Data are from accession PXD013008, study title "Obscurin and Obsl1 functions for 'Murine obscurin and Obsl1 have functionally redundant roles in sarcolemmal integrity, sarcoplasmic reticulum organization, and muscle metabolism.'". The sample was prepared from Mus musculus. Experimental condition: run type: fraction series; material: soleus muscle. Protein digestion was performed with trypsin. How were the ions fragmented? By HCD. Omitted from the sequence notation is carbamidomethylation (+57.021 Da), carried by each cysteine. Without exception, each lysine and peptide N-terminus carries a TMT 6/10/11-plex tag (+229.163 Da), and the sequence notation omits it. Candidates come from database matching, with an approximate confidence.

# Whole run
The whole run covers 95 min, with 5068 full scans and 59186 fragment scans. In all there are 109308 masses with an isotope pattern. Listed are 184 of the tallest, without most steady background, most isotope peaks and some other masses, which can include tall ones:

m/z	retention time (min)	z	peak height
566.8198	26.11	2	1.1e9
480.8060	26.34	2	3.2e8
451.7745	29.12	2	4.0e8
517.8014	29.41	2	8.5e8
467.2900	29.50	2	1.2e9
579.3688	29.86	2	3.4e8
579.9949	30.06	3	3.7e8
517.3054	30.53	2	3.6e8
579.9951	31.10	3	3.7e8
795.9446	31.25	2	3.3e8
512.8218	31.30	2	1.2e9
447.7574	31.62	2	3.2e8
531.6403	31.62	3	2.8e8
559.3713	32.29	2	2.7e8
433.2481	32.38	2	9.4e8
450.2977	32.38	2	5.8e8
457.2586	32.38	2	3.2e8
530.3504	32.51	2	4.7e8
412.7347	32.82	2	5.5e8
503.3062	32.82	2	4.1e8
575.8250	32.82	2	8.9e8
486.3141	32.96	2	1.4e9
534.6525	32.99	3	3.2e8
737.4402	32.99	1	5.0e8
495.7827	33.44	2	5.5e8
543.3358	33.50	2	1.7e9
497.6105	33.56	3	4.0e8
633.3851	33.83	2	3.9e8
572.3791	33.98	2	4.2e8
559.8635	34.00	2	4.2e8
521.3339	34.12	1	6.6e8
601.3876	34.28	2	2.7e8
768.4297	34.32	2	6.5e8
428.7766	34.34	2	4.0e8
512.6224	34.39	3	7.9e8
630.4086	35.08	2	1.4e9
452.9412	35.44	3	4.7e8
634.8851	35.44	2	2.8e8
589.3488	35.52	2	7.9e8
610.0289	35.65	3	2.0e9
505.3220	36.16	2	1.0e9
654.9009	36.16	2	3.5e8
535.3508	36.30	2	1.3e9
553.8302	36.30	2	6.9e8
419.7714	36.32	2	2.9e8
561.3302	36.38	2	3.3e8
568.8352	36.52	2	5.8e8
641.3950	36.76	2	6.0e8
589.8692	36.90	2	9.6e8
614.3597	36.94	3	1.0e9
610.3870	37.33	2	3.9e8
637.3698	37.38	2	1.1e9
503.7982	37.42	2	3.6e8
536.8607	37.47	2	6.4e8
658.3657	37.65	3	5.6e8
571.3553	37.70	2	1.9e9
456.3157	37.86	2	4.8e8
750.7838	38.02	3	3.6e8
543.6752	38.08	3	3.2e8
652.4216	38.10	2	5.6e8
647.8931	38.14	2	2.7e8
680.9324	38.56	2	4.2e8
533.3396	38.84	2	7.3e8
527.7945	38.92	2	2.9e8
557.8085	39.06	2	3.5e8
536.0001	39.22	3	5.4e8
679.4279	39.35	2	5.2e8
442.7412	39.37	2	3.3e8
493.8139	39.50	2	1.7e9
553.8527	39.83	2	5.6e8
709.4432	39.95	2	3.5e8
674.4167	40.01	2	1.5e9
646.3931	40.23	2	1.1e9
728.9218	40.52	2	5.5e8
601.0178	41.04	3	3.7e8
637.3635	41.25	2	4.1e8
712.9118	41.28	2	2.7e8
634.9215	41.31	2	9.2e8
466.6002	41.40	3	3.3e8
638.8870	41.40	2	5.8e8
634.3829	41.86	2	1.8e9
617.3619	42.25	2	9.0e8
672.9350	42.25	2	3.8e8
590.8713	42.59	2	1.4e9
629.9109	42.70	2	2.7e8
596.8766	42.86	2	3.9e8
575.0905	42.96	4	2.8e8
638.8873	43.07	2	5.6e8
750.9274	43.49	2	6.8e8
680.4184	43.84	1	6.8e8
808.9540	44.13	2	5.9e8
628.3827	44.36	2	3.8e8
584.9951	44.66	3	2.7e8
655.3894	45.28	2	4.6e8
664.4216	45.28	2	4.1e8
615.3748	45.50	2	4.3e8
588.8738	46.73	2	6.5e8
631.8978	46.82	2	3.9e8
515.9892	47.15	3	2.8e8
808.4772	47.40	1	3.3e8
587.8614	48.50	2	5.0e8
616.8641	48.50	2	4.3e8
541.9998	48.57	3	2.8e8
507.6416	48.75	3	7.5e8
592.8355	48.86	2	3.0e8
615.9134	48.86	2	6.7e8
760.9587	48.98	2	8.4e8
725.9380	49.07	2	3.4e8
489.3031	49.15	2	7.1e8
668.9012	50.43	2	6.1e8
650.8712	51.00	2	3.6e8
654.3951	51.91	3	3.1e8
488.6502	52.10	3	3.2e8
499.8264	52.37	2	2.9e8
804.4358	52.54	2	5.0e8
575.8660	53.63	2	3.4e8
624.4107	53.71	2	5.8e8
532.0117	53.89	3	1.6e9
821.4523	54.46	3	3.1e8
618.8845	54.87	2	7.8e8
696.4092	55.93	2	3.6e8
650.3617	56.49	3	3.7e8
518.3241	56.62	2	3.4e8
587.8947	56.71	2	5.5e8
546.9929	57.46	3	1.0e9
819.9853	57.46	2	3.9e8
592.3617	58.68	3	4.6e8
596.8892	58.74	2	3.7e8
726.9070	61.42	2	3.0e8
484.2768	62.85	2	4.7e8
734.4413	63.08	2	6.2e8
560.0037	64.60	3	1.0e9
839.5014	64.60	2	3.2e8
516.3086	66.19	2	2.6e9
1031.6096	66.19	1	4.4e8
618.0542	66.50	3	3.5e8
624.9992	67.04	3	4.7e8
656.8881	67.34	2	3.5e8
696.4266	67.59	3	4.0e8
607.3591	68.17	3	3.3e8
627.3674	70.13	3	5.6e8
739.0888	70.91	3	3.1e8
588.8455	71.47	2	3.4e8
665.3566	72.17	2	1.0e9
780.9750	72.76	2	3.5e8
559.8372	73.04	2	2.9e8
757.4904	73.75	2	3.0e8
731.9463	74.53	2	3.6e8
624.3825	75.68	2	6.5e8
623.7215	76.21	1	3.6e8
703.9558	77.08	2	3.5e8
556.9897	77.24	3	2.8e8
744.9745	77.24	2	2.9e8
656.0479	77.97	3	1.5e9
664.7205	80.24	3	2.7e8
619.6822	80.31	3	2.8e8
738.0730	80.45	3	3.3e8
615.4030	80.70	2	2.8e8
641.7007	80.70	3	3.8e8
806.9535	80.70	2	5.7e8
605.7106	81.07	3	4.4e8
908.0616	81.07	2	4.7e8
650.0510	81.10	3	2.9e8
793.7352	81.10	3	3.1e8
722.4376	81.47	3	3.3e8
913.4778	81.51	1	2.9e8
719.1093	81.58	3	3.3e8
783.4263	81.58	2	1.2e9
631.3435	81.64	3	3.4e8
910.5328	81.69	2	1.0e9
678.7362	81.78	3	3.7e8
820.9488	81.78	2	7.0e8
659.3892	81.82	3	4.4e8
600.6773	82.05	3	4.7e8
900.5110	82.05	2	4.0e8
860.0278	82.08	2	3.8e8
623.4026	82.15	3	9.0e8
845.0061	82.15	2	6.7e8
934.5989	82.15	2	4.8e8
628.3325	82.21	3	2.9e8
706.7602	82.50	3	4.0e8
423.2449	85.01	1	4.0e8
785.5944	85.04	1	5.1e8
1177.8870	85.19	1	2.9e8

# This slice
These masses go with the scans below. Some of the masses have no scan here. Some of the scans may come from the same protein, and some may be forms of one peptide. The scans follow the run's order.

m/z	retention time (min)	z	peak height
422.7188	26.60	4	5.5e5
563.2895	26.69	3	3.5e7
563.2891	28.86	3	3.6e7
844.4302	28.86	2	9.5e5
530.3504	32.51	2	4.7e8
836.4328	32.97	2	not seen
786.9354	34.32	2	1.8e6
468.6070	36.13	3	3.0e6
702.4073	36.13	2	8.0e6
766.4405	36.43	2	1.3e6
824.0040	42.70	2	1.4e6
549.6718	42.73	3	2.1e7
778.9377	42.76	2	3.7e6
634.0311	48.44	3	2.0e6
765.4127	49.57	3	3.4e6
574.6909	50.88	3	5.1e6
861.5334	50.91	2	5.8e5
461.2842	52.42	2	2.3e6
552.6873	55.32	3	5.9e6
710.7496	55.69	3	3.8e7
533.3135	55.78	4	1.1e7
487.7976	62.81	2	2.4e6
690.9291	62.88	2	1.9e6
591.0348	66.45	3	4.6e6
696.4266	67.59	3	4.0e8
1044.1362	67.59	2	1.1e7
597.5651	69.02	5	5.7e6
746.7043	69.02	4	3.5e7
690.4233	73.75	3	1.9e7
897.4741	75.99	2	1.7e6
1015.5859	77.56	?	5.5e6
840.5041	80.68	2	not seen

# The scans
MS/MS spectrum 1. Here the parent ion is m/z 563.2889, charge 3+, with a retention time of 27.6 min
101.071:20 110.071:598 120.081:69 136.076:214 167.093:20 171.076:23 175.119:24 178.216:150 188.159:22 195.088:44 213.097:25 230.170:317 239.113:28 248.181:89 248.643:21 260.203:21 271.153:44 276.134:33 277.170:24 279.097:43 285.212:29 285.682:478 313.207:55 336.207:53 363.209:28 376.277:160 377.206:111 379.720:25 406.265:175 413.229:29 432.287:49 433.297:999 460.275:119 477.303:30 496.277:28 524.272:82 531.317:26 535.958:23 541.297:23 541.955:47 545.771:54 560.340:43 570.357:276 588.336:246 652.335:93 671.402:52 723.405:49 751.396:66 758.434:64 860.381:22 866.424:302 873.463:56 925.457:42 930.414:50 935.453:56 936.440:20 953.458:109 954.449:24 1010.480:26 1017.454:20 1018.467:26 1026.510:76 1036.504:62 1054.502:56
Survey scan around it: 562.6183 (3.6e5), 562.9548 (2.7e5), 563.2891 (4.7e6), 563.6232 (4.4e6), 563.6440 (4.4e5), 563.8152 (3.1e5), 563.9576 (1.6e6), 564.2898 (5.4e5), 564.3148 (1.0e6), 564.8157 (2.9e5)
Suggested sequence: M[+15.9949]FQYDSTHGK
Assignment confidence: secure, 99%
Peak labels:
- y2, 433.30
- H immonium, 110.07
- y3(2+), 285.68
- tag ion, 230.17
- b5-64, 866.42
- y3, 570.36
- b3-64, 588.34
- Y immonium, 136.08
- y1, 376.28
- b2-64, 460.28
- b1, 377.21
- b6-64, 953.46
- b3, 652.34
- b2, 524.27
- F immonium, 120.08
- b4-64, 751.40
- y5, 758.43
- y6, 873.46
- b7-64, 1054.50
- y4(2+), 336.21
- y4, 671.40
- b5, 930.41
- precursor-64(3+), 541.96
- internal HG, 195.09
- internal YD, 279.10
- internal FQ, 276.13
- a2, 496.28
- internal TH, 239.11
- y5(2+), 379.72
- y3-17(2+), 277.17
- internal HG-28, 167.09
- Q immonium, 101.07
- b6, 1017.45

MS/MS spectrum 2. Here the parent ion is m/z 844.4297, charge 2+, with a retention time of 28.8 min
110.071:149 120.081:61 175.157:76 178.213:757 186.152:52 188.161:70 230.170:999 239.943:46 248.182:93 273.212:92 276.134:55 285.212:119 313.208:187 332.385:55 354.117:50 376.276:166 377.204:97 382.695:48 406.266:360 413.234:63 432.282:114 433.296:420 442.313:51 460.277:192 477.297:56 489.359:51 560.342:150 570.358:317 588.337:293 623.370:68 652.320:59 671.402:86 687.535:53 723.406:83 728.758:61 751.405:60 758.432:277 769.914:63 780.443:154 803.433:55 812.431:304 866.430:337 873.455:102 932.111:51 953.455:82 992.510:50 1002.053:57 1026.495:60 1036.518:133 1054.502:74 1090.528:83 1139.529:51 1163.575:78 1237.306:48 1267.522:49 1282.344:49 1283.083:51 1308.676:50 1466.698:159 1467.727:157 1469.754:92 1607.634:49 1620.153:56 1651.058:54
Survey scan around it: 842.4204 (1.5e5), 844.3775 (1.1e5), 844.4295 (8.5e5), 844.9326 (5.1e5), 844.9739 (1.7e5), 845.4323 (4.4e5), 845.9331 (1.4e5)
The same neutral mass as scan 1, in a different charge state. The peaks in common include scan 1's b1, b3, y1, y2, y3, y4, y5 and y6.
Suggested sequence: M[+15.9949]FQYDSTHGK
Assignment confidence: secure, 99%
Peak labels:
- tag ion, 230.17
- y2, 433.30
- y3, 570.36
- precursor-64(2+), 812.43
- y5, 758.43
- b2-64, 460.28
- y1, 376.28
- H immonium, 110.07
- y7, 1036.52
- y6, 873.46
- b1, 377.20
- y4, 671.40
- b6-64, 953.46
- b7-64, 1054.50
- F immonium, 120.08
- b3, 652.32

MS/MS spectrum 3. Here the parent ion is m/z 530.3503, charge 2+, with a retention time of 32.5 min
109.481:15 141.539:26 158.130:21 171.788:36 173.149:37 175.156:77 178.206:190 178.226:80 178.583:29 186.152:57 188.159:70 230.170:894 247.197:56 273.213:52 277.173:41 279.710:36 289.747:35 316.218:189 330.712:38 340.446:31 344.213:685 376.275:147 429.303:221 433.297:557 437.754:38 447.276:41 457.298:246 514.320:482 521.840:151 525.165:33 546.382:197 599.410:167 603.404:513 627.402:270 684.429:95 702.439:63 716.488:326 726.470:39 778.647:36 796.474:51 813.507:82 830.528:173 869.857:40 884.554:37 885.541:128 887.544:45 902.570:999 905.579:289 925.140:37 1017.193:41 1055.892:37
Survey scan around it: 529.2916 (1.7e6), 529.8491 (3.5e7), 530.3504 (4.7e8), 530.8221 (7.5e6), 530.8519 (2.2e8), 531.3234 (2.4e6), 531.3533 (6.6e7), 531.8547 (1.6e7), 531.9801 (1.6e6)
Suggested sequence: AVGGLGK
Assignment confidence: outside chance, 30%
Runners-up: GVAGIGK [outside chance, 30%]
Different peptides fit this precursor.
Peak labels, taking the likeliest candidate:
- tag ion, 230.17
- y2, 433.30
- y4, 603.40
- b4, 514.32
- b5, 627.40
- b3, 457.30
- a3, 429.30
- y3, 546.38
- a5, 599.41
- precursor-17(2+), 521.84
- y1, 376.28
- b6, 684.43
- a1, 273.21
- y5(2+), 330.71

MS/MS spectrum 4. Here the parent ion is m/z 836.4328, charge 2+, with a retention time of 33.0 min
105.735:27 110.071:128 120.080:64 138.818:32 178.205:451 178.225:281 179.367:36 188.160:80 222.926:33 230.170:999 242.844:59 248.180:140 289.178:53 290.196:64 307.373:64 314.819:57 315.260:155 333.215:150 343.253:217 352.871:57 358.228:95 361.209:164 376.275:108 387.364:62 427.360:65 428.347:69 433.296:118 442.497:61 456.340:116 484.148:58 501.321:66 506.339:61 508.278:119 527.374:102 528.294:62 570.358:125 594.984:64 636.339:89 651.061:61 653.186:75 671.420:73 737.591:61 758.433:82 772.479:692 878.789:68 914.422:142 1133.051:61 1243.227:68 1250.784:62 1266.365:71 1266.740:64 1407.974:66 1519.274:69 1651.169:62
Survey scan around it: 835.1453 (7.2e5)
Against scan 2, this peptide measures about 15.99 Da lighter. Shared peaks include scan 2's y1, y2, y3 and y5. Shifted by that mass: that scan's b1 to 361.21, b3 to 636.34.
Suggested sequence: MFQYDSTHGK
Assignment confidence: secure, 99%
Peak labels:
- tag ion, 230.17
- b1, 361.21
- a1, 333.22
- b5, 914.42
- H immonium, 110.07
- y3, 570.36
- b2, 508.28
- y2, 433.30
- y1, 376.28
- b3, 636.34
- y5, 758.43
- F immonium, 120.08

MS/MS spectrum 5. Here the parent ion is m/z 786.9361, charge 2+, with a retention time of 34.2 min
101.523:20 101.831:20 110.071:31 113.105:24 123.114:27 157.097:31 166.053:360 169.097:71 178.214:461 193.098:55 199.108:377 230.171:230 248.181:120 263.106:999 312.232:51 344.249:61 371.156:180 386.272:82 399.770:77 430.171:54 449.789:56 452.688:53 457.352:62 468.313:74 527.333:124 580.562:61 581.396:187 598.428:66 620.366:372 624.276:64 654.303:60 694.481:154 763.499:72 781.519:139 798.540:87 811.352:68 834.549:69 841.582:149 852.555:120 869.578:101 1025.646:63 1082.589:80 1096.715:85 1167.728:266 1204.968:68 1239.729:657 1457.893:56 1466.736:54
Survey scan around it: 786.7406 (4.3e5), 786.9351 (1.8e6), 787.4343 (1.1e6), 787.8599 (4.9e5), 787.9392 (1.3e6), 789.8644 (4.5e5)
Suggested sequence: RVIISAPSADAPM[+15.9949]
Assignment confidence: secure, 99%
Peak labels:
- y2, 263.11
- b10, 1239.73
- y2-64, 199.11
- b10(2+), 620.37
- y1, 166.05
- tag ion, 230.17
- b3-17, 581.40
- internal PSAD, 371.16
- b4-17, 694.48
- a6, 841.58
- b5-17, 781.52
- b8(2+), 527.33
- b6-17, 852.56
- b6, 869.58
- b5, 798.54
- b1, 386.27
- b2-17, 468.31
- internal AP, 169.10
- b3, 598.43

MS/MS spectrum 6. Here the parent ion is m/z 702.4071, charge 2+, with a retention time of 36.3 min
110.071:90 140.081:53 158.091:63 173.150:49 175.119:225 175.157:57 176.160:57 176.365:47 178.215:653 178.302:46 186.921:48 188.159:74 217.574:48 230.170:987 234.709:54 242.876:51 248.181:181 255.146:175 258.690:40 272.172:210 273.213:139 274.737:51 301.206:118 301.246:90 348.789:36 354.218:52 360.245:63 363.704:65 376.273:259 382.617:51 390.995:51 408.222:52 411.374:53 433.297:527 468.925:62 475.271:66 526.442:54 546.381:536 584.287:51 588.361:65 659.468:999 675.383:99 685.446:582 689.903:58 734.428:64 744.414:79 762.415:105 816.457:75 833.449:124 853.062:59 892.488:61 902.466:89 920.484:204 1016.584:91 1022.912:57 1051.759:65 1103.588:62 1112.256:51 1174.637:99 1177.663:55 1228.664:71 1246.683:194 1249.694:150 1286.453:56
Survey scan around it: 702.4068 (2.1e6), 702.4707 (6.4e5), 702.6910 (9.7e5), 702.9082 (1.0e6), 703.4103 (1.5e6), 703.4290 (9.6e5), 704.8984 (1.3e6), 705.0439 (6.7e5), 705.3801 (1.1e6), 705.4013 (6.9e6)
Suggested sequence: ASSLSSASLVPR
Assignment confidence: secure, 99%
Peak labels:
- tag ion, 230.17
- y1, 175.12
- y2, 272.17
- b8, 920.48
- y2-17, 255.15
- a1, 273.21
- b7, 833.45
- b1, 301.21
- b6, 762.42
- b5, 675.38
- y10, 1016.58
- b8-18, 902.47
- b6-18, 744.41
- y8, 816.46
- b3, 475.27
- b4, 588.36
- a6, 734.43
- a2, 360.25
- y1-17, 158.09
- y11, 1103.59
- a8, 892.49
- y3-17, 354.22

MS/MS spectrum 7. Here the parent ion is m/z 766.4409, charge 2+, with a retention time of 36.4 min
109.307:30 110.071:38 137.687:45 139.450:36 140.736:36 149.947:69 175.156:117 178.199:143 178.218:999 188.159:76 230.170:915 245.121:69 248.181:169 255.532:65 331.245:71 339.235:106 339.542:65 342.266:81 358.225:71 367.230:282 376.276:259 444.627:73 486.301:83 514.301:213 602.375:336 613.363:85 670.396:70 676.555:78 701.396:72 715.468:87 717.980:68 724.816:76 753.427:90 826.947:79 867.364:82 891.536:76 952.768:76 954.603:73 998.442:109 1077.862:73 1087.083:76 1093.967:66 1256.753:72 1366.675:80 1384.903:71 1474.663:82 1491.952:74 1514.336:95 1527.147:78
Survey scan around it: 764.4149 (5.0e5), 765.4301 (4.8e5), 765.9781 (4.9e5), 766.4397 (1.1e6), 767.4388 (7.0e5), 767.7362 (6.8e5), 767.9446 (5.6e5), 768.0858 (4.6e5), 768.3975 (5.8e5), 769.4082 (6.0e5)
Suggested sequence: HFVGM[+15.9949]LPEK
Assignment confidence: secure, 99%
Peak labels:
- tag ion, 230.17
- y3, 602.38
- b1, 367.23
- y1, 376.28
- b2, 514.30
- a1, 339.24
- b5-64, 753.43
- y4, 715.47
- b3, 613.36
- a2, 486.30
- y4(2+), 358.23
- b4, 670.40
- H immonium, 110.07

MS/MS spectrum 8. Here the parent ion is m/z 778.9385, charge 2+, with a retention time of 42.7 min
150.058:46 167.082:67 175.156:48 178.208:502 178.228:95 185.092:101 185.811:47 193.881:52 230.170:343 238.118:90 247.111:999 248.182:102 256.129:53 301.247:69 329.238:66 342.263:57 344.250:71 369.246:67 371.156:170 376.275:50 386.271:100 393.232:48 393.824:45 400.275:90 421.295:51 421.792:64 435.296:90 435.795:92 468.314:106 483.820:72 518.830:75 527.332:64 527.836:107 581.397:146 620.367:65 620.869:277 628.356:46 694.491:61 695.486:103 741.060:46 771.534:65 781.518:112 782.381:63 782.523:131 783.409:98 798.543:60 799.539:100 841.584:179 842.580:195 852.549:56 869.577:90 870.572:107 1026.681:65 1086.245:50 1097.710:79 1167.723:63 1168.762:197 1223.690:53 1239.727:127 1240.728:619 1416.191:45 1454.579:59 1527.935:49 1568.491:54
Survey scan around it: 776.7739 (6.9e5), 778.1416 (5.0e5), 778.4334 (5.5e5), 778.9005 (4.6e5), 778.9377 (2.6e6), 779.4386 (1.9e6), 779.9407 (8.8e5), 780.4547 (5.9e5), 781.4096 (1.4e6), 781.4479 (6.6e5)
Relative to scan 5, the neutral mass is about 16.00 Da lighter. Shared peaks include that scan's b1, b5, b6, b8(2+), b10 and b10(2+). Shifted by that mass: that scan's y1 to 150.06, y2 to 247.11.
Suggested sequence: RVIISAPSADAPM
Assignment confidence: secure, 99%
Peak labels:
- y2, 247.11
- tag ion, 230.17
- a6, 841.58
- internal PSAD, 371.16
- b3-17, 581.40
- b10, 1239.73
- b5-17, 781.52
- b2-17, 468.31
- b1, 386.27
- b6(2+) M+1, 435.80
- internal SAP-18, 238.12
- b6, 869.58
- b6(2+), 435.30
- b8-17(2+), 518.83
- b7(2+), 483.82
- b10(2+), 620.37
- b8(2+), 527.33
- b4-17, 694.49
- b5, 798.54
- b6-17, 852.55
- internal SAP, 256.13
- y1, 150.06

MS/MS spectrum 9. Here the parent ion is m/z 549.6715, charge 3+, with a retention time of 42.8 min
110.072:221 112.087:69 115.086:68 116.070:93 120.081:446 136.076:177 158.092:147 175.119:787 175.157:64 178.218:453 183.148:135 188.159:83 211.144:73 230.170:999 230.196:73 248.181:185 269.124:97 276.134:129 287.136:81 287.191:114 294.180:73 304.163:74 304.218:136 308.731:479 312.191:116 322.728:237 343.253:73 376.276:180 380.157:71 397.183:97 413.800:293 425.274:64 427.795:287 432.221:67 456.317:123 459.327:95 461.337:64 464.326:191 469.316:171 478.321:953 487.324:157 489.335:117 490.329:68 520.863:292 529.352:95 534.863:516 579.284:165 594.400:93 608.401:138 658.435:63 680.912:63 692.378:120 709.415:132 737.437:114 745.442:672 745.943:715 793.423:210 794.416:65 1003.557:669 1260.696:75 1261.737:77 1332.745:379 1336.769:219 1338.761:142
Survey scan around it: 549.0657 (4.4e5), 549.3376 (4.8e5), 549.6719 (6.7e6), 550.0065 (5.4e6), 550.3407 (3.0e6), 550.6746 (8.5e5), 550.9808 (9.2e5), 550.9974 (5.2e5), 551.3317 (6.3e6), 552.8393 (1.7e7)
Suggested sequence: GKPITIFQER
Assignment confidence: secure, 99%
Peak labels:
- tag ion, 230.17
- b5(2+), 478.32
- y1, 175.12
- y8, 1003.56
- b6(2+), 534.86
- F immonium, 120.08
- b4(2+), 427.80
- b2(2+), 322.73
- y6, 793.42
- b5-18(2+), 469.32
- y4, 579.28
- y1-17, 158.09
- b7(2+), 608.40
- y5, 692.38
- internal PIT, 312.19
- b1, 287.19
- y2-17, 287.14
- y2, 304.16
- internal PIT-18, 294.18
- R-17 immonium, 112.09
- y3, 432.22
- internal PITI, 425.27
- y9(2+), 680.91

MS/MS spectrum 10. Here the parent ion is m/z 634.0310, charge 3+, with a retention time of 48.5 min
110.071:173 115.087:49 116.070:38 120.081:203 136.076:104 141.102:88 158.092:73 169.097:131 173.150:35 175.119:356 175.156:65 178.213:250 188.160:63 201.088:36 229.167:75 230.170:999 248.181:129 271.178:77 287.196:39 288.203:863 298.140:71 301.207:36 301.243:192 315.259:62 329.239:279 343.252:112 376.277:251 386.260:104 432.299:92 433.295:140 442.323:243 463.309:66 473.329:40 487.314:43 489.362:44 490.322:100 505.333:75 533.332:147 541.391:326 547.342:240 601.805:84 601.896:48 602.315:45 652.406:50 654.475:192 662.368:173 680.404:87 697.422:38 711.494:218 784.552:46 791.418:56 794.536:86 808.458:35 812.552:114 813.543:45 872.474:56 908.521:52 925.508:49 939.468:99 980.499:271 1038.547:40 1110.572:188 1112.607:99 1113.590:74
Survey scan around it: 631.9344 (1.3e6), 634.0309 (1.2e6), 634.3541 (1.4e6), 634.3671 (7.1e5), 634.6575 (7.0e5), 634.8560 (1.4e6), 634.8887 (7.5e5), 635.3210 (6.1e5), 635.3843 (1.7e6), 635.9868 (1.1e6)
Suggested sequence: VIVLGTPAEEDGGGK
Assignment confidence: secure, 99%
Peak labels:
- tag ion, 230.17
- b3, 541.39
- b1, 329.24
- y1, 376.28
- b2, 442.32
- y4, 547.34
- b5, 711.49
- b4, 654.48
- a1, 301.24
- y5, 662.37
- y2, 433.30
- b6, 812.55
- y3, 490.32
- b6-18, 794.54
- internal PAE, 298.14
- y6, 791.42
- a6, 784.55

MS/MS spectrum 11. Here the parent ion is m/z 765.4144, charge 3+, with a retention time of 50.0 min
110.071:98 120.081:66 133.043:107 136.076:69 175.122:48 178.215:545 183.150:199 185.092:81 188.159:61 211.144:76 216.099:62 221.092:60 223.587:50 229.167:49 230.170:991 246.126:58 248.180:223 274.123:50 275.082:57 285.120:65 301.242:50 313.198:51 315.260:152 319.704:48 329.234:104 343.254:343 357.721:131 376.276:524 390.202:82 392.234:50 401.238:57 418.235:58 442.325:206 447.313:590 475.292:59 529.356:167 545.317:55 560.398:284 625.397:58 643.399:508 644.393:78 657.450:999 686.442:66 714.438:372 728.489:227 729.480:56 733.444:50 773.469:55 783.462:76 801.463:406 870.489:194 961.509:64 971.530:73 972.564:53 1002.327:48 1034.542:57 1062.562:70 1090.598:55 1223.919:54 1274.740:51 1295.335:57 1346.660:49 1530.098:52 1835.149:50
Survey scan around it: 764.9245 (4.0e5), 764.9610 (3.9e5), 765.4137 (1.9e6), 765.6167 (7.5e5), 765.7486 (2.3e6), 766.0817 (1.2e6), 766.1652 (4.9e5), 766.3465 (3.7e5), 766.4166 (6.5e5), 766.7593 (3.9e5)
Suggested sequence: IVSNASCTTNCLSPLAK
Assignment confidence: secure, 99%
Peak labels:
- y4, 657.45
- tag ion, 230.17
- y2, 447.31
- y1, 376.28
- b4, 643.40
- b6, 801.46
- b5, 714.44
- b1, 343.25
- y3, 560.40
- b2, 442.33
- internal PL-28, 183.15
- b3, 529.36
- a1, 315.26
- C(cam) immonium, 133.04
- y4(2+), 329.23
- internal SP, 185.09
- b6-18, 783.46
- internal PL, 211.14
- a5, 686.44
- b7, 961.51
- internal TN, 216.10
- internal CL-28, 246.13
- b4-18, 625.40
- internal NC, 275.08
- a6, 773.47
- internal CL, 274.12

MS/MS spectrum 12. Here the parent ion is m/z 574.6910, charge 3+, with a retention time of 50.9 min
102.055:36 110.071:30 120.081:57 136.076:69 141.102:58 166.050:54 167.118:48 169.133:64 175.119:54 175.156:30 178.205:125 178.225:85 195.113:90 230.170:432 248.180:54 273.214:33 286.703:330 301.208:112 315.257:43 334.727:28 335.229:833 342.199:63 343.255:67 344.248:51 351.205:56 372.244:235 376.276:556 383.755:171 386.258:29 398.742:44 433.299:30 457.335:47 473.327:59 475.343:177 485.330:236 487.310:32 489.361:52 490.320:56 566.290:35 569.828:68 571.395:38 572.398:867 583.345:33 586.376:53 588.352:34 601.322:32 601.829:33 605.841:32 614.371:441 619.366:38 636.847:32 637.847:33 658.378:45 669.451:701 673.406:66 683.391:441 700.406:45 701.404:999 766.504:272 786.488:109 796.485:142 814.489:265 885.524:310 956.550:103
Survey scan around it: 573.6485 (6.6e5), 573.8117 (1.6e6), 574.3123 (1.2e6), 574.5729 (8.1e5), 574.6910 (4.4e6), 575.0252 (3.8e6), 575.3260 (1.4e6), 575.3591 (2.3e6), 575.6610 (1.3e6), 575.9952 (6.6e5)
Suggested sequence: AALESIAAPPPVK
Assignment confidence: secure, 99%
Peak labels:
- b5, 701.40
- y3, 572.40
- y4(2+), 335.23
- y4, 669.45
- y1, 376.28
- b4, 614.37
- b5-18, 683.39
- tag ion, 230.17
- y3(2+), 286.70
- b7, 885.52
- y5, 766.50
- b6, 814.49
- b3, 485.33
- b2, 372.24
- y2, 475.34
- y5(2+), 383.76
- b6-18, 796.49
- b1, 301.21
- a6, 786.49
- internal PP, 195.11
- a5, 673.41
- a4, 586.38
- a2, 344.25
- internal PP-28, 167.12
- a3, 457.34
- y10(2+), 619.37
- E immonium, 102.06
- a1, 273.21

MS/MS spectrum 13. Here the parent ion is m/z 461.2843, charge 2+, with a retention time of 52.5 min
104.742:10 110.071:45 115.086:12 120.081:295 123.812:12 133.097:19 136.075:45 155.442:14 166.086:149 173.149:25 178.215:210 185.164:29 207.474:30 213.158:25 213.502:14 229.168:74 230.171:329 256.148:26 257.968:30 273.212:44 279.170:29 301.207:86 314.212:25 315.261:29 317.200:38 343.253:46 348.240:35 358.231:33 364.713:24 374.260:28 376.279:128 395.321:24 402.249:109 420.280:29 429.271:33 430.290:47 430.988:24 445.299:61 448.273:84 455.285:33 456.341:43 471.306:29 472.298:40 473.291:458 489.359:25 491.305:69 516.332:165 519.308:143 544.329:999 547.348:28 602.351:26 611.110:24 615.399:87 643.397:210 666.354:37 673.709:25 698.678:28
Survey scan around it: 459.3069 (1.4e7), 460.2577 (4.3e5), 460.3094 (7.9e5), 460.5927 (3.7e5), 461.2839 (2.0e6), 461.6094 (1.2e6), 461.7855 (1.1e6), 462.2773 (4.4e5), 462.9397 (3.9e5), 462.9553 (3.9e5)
Suggested sequence: ATAAVIF
Assignment confidence: uncertain, 50%
Runners-up: ATAAVLF [uncertain, 50%]
The sequence fits with Ile and with Leu.
Peak labels, taking the likeliest candidate:
- b4, 544.33
- b3, 473.29
- tag ion, 230.17
- F immonium, 120.08
- b5, 643.40
- a4, 516.33
- y1, 166.09
- a5, 615.40
- b1, 301.21
- a3, 445.30
- a1, 273.21
- b3-18, 455.29
- internal VI-28, 185.16
- y2, 279.17
- a2, 374.26
- internal VI, 213.16

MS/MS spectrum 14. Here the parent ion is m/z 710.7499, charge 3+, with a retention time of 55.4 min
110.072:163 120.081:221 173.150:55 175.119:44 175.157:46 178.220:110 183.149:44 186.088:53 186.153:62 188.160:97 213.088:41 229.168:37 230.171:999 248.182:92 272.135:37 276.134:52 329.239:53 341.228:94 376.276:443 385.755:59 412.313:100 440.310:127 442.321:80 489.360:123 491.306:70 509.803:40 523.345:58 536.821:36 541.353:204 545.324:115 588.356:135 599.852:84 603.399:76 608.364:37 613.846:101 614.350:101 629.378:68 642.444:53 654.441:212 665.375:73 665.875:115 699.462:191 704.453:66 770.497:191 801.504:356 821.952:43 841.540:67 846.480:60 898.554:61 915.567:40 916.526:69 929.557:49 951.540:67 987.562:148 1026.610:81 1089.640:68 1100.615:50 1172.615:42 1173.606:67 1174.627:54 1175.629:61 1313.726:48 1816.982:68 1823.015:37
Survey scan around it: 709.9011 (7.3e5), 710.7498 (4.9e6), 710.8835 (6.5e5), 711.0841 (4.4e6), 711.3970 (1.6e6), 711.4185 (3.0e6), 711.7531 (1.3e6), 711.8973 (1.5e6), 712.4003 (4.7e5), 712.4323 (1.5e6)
Suggested sequence: PITIFQERDPTNIK
Assignment confidence: secure, 99%
Peak labels:
- tag ion, 230.17
- y1, 376.28
- b5, 801.50
- F immonium, 120.08
- b4, 654.44
- b3, 541.35
- b2, 440.31
- y2, 489.36
- b9(2+) M+1, 665.88
- a2, 412.31
- y3, 603.40
- b9(2+), 665.38
- y6, 916.53
- y4, 704.45
- b3-18, 523.35
- b6, 929.56
- y7(2+), 536.82

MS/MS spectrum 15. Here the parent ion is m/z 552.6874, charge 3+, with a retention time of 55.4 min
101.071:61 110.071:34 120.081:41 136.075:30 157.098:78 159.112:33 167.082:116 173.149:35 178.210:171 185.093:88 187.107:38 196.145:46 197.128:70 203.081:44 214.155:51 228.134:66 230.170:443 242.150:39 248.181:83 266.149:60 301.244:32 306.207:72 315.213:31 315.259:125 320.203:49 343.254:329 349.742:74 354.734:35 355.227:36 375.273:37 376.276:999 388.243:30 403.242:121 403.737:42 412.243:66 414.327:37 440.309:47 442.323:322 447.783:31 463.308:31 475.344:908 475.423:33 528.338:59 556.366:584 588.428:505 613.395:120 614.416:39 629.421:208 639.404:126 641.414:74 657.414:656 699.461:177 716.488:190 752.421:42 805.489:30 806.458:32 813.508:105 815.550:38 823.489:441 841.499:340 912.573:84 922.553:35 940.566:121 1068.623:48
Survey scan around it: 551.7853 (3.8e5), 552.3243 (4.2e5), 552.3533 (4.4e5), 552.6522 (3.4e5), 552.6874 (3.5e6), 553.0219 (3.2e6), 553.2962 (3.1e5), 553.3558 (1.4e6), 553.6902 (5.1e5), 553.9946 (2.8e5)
Suggested sequence: LVNTPSVQLVK
Assignment confidence: secure, 99%
Peak labels:
- y1, 376.28
- y2, 475.34
- b4, 657.41
- b3, 556.37
- y3, 588.43
- tag ion, 230.17
- b6-18, 823.49
- b6, 841.50
- b1, 343.25
- b2, 442.32
- a4, 629.42
- y4, 716.49
- y4-17, 699.46
- b4-18, 639.40
- a1, 315.26
- b7, 940.57
- internal PS-18, 167.08
- a6, 813.51
- internal PS, 185.09
- a7, 912.57
- internal PS-28, 157.10
- internal VQ, 228.13
- Q immonium, 101.07
- internal QL-28, 214.16
- b8, 1068.62
- internal QL, 242.15
- y5, 815.55
- internal SV, 187.11
- a2, 414.33
- b7-18, 922.55
- internal SV-28, 159.11

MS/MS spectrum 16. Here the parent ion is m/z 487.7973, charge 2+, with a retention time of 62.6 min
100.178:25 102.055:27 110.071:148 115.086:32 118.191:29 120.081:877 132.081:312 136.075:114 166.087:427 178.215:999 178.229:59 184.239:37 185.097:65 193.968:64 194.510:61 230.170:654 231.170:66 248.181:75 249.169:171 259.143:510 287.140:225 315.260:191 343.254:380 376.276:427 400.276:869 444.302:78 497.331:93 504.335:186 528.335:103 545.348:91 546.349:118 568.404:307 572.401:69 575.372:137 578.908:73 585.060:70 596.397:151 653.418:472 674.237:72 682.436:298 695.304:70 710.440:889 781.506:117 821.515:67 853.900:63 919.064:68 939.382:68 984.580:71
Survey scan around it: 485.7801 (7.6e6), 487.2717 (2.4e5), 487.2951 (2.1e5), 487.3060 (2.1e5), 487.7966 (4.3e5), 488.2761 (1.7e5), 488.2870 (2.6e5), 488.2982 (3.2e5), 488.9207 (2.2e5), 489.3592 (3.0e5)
Suggested sequence: LGPVGGVF
Assignment confidence: secure, 99%
Peak labels:
- b6, 710.44
- F immonium, 120.08
- b2, 400.28
- tag ion, 230.17
- b5, 653.42
- y1, 166.09
- b1, 343.25
- a4, 568.40
- a1, 315.26
- b4, 596.40
- b3, 497.33

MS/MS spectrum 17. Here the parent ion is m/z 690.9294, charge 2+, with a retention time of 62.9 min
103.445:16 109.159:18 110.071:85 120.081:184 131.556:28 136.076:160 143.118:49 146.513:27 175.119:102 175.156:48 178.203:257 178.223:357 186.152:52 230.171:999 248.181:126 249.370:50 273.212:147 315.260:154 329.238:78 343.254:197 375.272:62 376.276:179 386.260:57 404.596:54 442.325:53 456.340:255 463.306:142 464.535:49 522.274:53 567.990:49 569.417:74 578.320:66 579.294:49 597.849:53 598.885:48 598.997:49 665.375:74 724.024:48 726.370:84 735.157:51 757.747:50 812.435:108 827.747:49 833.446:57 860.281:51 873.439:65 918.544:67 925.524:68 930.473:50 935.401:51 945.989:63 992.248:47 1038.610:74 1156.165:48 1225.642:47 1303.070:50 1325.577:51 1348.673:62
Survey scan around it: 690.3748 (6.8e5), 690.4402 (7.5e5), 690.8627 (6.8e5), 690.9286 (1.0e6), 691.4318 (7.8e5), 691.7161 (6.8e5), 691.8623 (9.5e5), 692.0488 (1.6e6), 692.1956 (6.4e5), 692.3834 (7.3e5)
Suggested sequence: ILIFSDSK
Assignment confidence: secure, 99%
Peak labels:
- tag ion, 230.17
- b2, 456.34
- b1, 343.25
- F immonium, 120.08
- y1, 376.28
- a1, 315.26
- y2, 463.31
- y5, 812.44
- y4, 665.38
- y7, 1038.61
- b3, 569.42
- y6, 925.52
- b6, 918.54

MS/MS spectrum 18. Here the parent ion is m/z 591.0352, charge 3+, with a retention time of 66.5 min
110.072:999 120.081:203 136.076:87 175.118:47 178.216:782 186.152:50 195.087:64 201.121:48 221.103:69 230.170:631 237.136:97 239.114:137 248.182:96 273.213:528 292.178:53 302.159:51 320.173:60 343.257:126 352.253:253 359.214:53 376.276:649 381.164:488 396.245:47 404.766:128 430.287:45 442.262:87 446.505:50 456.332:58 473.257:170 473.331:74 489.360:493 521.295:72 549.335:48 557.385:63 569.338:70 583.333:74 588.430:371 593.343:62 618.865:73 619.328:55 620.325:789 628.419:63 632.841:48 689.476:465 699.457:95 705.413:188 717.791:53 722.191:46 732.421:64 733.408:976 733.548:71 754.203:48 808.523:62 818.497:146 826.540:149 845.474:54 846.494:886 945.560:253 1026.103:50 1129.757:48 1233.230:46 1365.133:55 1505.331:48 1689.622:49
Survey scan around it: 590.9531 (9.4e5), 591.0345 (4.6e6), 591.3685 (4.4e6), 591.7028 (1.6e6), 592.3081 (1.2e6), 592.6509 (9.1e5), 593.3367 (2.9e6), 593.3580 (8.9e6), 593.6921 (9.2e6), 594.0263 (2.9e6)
Suggested sequence: EGGFLLVHTVLK
Assignment confidence: secure, 99%
Peak labels:
- H immonium, 110.07
- b5, 733.41
- b6, 846.49
- b4, 620.33
- y1, 376.28
- tag ion, 230.17
- y2, 489.36
- y4, 689.48
- y3, 588.43
- b7, 945.56
- F immonium, 120.08
- a5, 705.41
- b3, 473.26
- y5, 826.54
- a6, 818.50
- internal HT, 239.11
- y5-18(2+), 404.77
- internal VH, 237.14
- b9-18(2+), 583.33
- internal HT-18, 221.10
- y5-18, 808.52
- b1, 359.21

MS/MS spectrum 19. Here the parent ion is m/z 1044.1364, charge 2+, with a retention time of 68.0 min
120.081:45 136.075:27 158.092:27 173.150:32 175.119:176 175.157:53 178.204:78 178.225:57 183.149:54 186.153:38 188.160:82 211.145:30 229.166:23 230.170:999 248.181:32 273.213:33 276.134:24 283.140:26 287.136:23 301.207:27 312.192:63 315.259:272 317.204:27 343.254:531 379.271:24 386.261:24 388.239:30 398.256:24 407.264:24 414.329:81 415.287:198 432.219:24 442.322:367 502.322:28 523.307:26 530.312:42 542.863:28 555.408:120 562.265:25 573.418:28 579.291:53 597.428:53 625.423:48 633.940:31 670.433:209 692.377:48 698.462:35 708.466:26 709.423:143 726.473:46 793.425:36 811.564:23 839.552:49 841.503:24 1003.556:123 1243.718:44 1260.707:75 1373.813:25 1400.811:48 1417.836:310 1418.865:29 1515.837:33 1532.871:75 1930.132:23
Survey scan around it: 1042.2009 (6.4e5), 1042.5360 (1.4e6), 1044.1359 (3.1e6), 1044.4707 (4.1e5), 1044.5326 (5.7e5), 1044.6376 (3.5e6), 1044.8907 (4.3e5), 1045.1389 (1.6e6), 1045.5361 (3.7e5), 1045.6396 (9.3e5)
Relative to scan 9, the neutral mass is about 440.27 Da heavier. The peaks in common include scan 9's y1, y3, y4, y5, y6 and y8. Moved by the same mass, divided by the ion's charge: scan 9's b5(2+) to 698.46 (b9(2+) here).
Suggested sequence: LVIN[+0.9840]GKPITIFQER
Assignment confidence: secure, 99%
Peak labels:
- tag ion, 230.17
- b1, 343.25
- b2, 442.32
- y10, 1417.84
- a1, 315.26
- b4, 670.43
- internal GK, 415.29
- y1, 175.12
- y10(2+), 709.42
- y8, 1003.56
- b3, 555.41
- a2, 414.33
- y11, 1532.87
- internal PIT, 312.19
- internal PI-28, 183.15
- y4, 579.29
- y5, 692.38
- internal GKPI, 625.42
- y10-17, 1400.81
- F immonium, 120.08
- internal N[+0.9840]GK, 530.31
- y6, 793.43
- b9(2+), 698.46
- y11-17, 1515.84
- internal PI, 211.15
- y1-17, 158.09
- y4-17, 562.27
- internal FQ, 276.13
- y3, 432.22
- y2-17, 287.14

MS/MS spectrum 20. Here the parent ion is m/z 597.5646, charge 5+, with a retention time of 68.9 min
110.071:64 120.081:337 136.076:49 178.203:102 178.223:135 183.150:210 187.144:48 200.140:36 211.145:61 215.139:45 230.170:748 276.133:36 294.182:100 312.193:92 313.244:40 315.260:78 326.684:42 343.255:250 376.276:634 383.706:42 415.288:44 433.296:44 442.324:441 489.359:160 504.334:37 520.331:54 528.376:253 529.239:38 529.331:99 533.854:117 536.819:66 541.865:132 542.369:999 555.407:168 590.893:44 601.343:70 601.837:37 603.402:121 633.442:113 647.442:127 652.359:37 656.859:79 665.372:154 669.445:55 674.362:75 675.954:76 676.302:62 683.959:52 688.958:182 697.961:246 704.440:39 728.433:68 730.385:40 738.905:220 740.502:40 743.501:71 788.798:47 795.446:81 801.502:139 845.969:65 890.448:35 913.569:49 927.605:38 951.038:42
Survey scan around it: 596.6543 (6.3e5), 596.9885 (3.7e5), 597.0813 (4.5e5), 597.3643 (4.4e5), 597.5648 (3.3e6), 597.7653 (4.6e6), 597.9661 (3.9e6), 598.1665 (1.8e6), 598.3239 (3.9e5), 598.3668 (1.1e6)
Relative to scan 14, this peptide measures about 853.56 Da heavier. Shared peaks include that scan's y1, y2, y3 and y7(2+).
Suggested sequence: LVINGKPITIFQERDPTNIK
Assignment confidence: secure, 99%
Peak labels:
- b6(2+), 542.37
- tag ion, 230.17
- y1, 376.28
- b2, 442.32
- F immonium, 120.08
- b1, 343.26
- b9(2+), 697.96
- y10(2+), 738.91
- internal PI-28, 183.15
- b9-18(2+), 688.96
- b3, 555.41
- y2, 489.36
- y9(2+), 665.37
- y5, 801.50
- b8(2+), 647.44
- y3, 603.40
- b6-17(2+), 533.85
- internal PIT-18, 294.18
- internal NGK, 529.33
- internal PIT, 312.19
- y11(2+), 795.45
- y9-17(2+), 656.86
- a1, 315.26
- y8(2+), 601.34
- b15(3+), 728.43
- y7(2+), 536.82
- y12(2+), 845.97
- internal PI, 211.15
- b4, 669.45
- internal IT-28, 187.14
- internal IT, 215.14
- internal GK, 415.29
- b7(2+), 590.89
- y14(2+), 951.04
- y10-17(2+), 730.39
- internal QERD, 529.24
- internal FQ, 276.13

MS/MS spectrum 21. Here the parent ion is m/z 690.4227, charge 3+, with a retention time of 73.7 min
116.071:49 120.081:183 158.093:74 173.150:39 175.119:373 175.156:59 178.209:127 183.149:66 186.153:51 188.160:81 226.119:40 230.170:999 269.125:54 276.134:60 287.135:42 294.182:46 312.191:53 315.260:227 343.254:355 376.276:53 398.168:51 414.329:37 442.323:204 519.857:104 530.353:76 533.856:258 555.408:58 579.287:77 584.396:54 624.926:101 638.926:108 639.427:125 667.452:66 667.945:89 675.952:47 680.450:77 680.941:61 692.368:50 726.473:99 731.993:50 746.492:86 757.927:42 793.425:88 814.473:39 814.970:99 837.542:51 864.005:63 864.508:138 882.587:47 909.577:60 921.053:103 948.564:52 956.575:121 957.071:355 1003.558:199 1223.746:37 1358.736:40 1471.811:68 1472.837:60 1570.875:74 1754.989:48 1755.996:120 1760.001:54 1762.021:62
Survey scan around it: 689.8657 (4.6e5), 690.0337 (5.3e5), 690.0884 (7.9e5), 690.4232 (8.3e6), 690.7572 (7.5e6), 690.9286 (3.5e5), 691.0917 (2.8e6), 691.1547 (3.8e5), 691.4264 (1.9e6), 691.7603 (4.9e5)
Compared with scan 19, the neutral mass is about 18.01 Da lighter. The peaks in common include scan 19's b1, b2, b3, y1, y4, y5, y6 and y8.
Suggested sequence: LVIN[-17.0265]GKPITIFQER
Assignment confidence: favoured, 75%
Peak labels:
- tag ion, 230.17
- y1, 175.12
- b1, 343.25
- b6(2+), 533.86
- a1, 315.26
- b2, 442.32
- y8, 1003.56
- F immonium, 120.08
- b8(2+) M+1, 639.43
- b8(2+), 638.93
- y6, 793.43
- y4, 579.29
- b9-18(2+), 680.45
- y1-17, 158.09
- y13(2+), 864.01
- b9-17(2+), 680.94
- b3, 555.41
- internal PIT, 312.19
- y5, 692.37
- internal PIT-18, 294.18
- y2-17, 287.14
- y11(2+), 757.93
- y12(2+), 814.47
- a2, 414.33

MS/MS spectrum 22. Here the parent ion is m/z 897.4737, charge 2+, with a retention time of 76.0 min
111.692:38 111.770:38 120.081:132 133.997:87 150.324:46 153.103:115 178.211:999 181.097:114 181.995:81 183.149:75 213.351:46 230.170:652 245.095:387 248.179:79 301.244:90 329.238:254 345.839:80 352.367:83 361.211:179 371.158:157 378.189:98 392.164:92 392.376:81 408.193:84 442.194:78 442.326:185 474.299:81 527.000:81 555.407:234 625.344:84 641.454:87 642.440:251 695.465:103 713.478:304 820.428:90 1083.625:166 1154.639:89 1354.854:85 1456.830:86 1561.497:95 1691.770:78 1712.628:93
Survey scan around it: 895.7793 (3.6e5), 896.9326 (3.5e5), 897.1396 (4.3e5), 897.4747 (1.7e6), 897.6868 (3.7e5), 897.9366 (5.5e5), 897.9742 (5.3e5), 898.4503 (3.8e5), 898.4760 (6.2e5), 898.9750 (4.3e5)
Suggested sequence: VIISAPSADAPM[+15.9949]FVM
Assignment confidence: probable, 85%
Runners-up: VIISAPSADAPMFVM[+15.9949] [outside chance, 10%]; VIISAPSADAP[+15.9949]MFVM [outside chance, 5%]
The peaks do not settle the modification site.
Peak labels, taking the likeliest candidate:
- tag ion, 230.17
- b5, 713.48
- b1, 329.24
- b4, 642.44
- b3, 555.41
- b2, 442.33
- b9, 1083.63
- internal PSAD, 371.16
- F immonium, 120.08
- b5-18, 695.47
- internal PM[+15.9949]F, 392.16
- a1, 301.24
- internal PSADA, 442.19

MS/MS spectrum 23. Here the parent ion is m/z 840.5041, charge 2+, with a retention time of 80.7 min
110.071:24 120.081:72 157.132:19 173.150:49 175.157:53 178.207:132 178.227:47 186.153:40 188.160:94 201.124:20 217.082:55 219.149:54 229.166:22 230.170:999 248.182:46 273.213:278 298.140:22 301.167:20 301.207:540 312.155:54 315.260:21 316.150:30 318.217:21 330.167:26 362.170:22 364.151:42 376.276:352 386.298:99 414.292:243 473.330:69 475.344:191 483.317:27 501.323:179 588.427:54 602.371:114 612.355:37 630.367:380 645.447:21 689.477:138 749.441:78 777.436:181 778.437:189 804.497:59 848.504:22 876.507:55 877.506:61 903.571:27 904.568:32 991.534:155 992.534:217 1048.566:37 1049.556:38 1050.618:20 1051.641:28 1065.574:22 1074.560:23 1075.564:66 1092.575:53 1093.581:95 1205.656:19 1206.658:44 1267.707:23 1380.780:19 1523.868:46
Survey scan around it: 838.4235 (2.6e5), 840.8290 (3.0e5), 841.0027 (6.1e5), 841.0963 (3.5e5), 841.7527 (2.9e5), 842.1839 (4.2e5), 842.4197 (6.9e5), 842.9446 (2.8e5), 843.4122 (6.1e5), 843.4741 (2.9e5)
Suggested sequence: ALSEFVDTLVK
Assignment confidence: secure, 99%
Peak labels:
- tag ion, 230.17
- b1, 301.21
- b4, 630.37
- y1, 376.28
- a1, 273.21
- b2, 414.29
- y2, 475.34
- b5, 777.44
- b3, 501.32
- b7, 991.53
- y4, 689.48
- a4, 602.37
- a2, 386.30
- a5, 749.44
- F immonium, 120.08
- a3, 473.33
- b6 M+1, 877.51
- y5, 804.50
- b6, 876.51
- internal SE, 217.08
- internal LSE-18, 312.16
- y3, 588.43
- b8, 1092.58
- internal SEF, 364.15
- b4-18, 612.36
- internal VDT, 316.15
- b3-18, 483.32
- y6, 903.57
- internal LSE, 330.17
- b8-18, 1074.56
- a6, 848.50
- internal FVD, 362.17
- internal VDT-18, 298.14
- internal LS, 201.12
- b9, 1205.66

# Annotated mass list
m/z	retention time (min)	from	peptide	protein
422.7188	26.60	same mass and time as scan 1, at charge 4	M[+15.9949]FQYDSTHGK	Gapdh
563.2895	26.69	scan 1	M[+15.9949]FQYDSTHGK	Gapdh
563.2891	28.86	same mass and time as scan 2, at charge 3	M[+15.9949]FQYDSTHGK	Gapdh
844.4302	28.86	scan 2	M[+15.9949]FQYDSTHGK	Gapdh
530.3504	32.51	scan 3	AVGGLGK (only a guess)	-
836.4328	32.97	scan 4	MFQYDSTHGK	Gapdh
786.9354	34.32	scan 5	RVIISAPSADAPM[+15.9949]	Gapdh
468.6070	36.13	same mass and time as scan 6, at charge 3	ASSLSSASLVPR	Pdk4
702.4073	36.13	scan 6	ASSLSSASLVPR	Pdk4
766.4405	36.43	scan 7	HFVGM[+15.9949]LPEK	Dstn
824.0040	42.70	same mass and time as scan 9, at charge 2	GKPITIFQER	Gapdh
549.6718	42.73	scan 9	GKPITIFQER	Gapdh
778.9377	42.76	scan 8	RVIISAPSADAPM	Gapdh
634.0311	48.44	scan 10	VIVLGTPAEEDGGGK	Pm20d2
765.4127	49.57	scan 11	IVSNASCTTNCLSPLAK	a variant or close relative of Gapdh
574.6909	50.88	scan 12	AALESIAAPPPVK	Pm20d2
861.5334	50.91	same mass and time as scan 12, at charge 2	AALESIAAPPPVK	Pm20d2
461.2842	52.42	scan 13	ATAAVIF (I or L uncertain)	Lypla1 (or a close relative)
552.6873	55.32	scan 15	LVNTPSVQLVK	Pdk4
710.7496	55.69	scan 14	PITIFQERDPTNIK	Gapdh
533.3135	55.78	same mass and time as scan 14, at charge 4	PITIFQERDPTNIK	Gapdh
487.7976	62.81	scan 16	LGPVGGVF	Fasn
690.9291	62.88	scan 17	ILIFSDSK	Pdk4
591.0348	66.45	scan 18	EGGFLLVHTVLK	Fasn
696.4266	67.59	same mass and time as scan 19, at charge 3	LVIN[+0.9840]GKPITIFQER	Gapdh
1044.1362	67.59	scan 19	LVIN[+0.9840]GKPITIFQER	Gapdh
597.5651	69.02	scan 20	LVINGKPITIFQERDPTNIK	Gapdh
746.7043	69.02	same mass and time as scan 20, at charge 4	LVINGKPITIFQERDPTNIK	Gapdh
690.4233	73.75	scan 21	LVIN[-17.0265]GKPITIFQER (uncertain)	Gapdh, if the peptide is right
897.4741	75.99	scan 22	VIISAPSADAPM[+15.9949]FVM (site uncertain)	Gapdh
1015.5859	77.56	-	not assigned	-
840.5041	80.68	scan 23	ALSEFVDTLVK	Pdk4

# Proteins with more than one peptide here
- Scans 1, 2, 4, 5, 8, 9, 11, 14, 19, 20 and 22: 8 peptides of Glyceraldehyde-3-phosphate dehydrogenase (Gapdh, P16858) or of its close relatives. Scan 21 may belong here too.
- Scans 6, 15, 17 and 23: 4 peptides of [Pyruvate dehydrogenase (acetyl-transferring)] kinase isozyme 4, mitochondrial (Pdk4, O70571). These scans cover residues 11-22, 79-89, 112-122 and 177-184 of its 412 residues.
- Scans 10 and 12: 2 peptides of Xaa-Arg dipeptidase (Pm20d2, A3KG59). These scans cover residues 138-165 of its 431 residues.
- Scans 16 and 18: 2 peptides of Fatty acid synthase (Fasn, P19096). These scans cover residues 1333-1344 and 1955-1962 of its 2504 residues.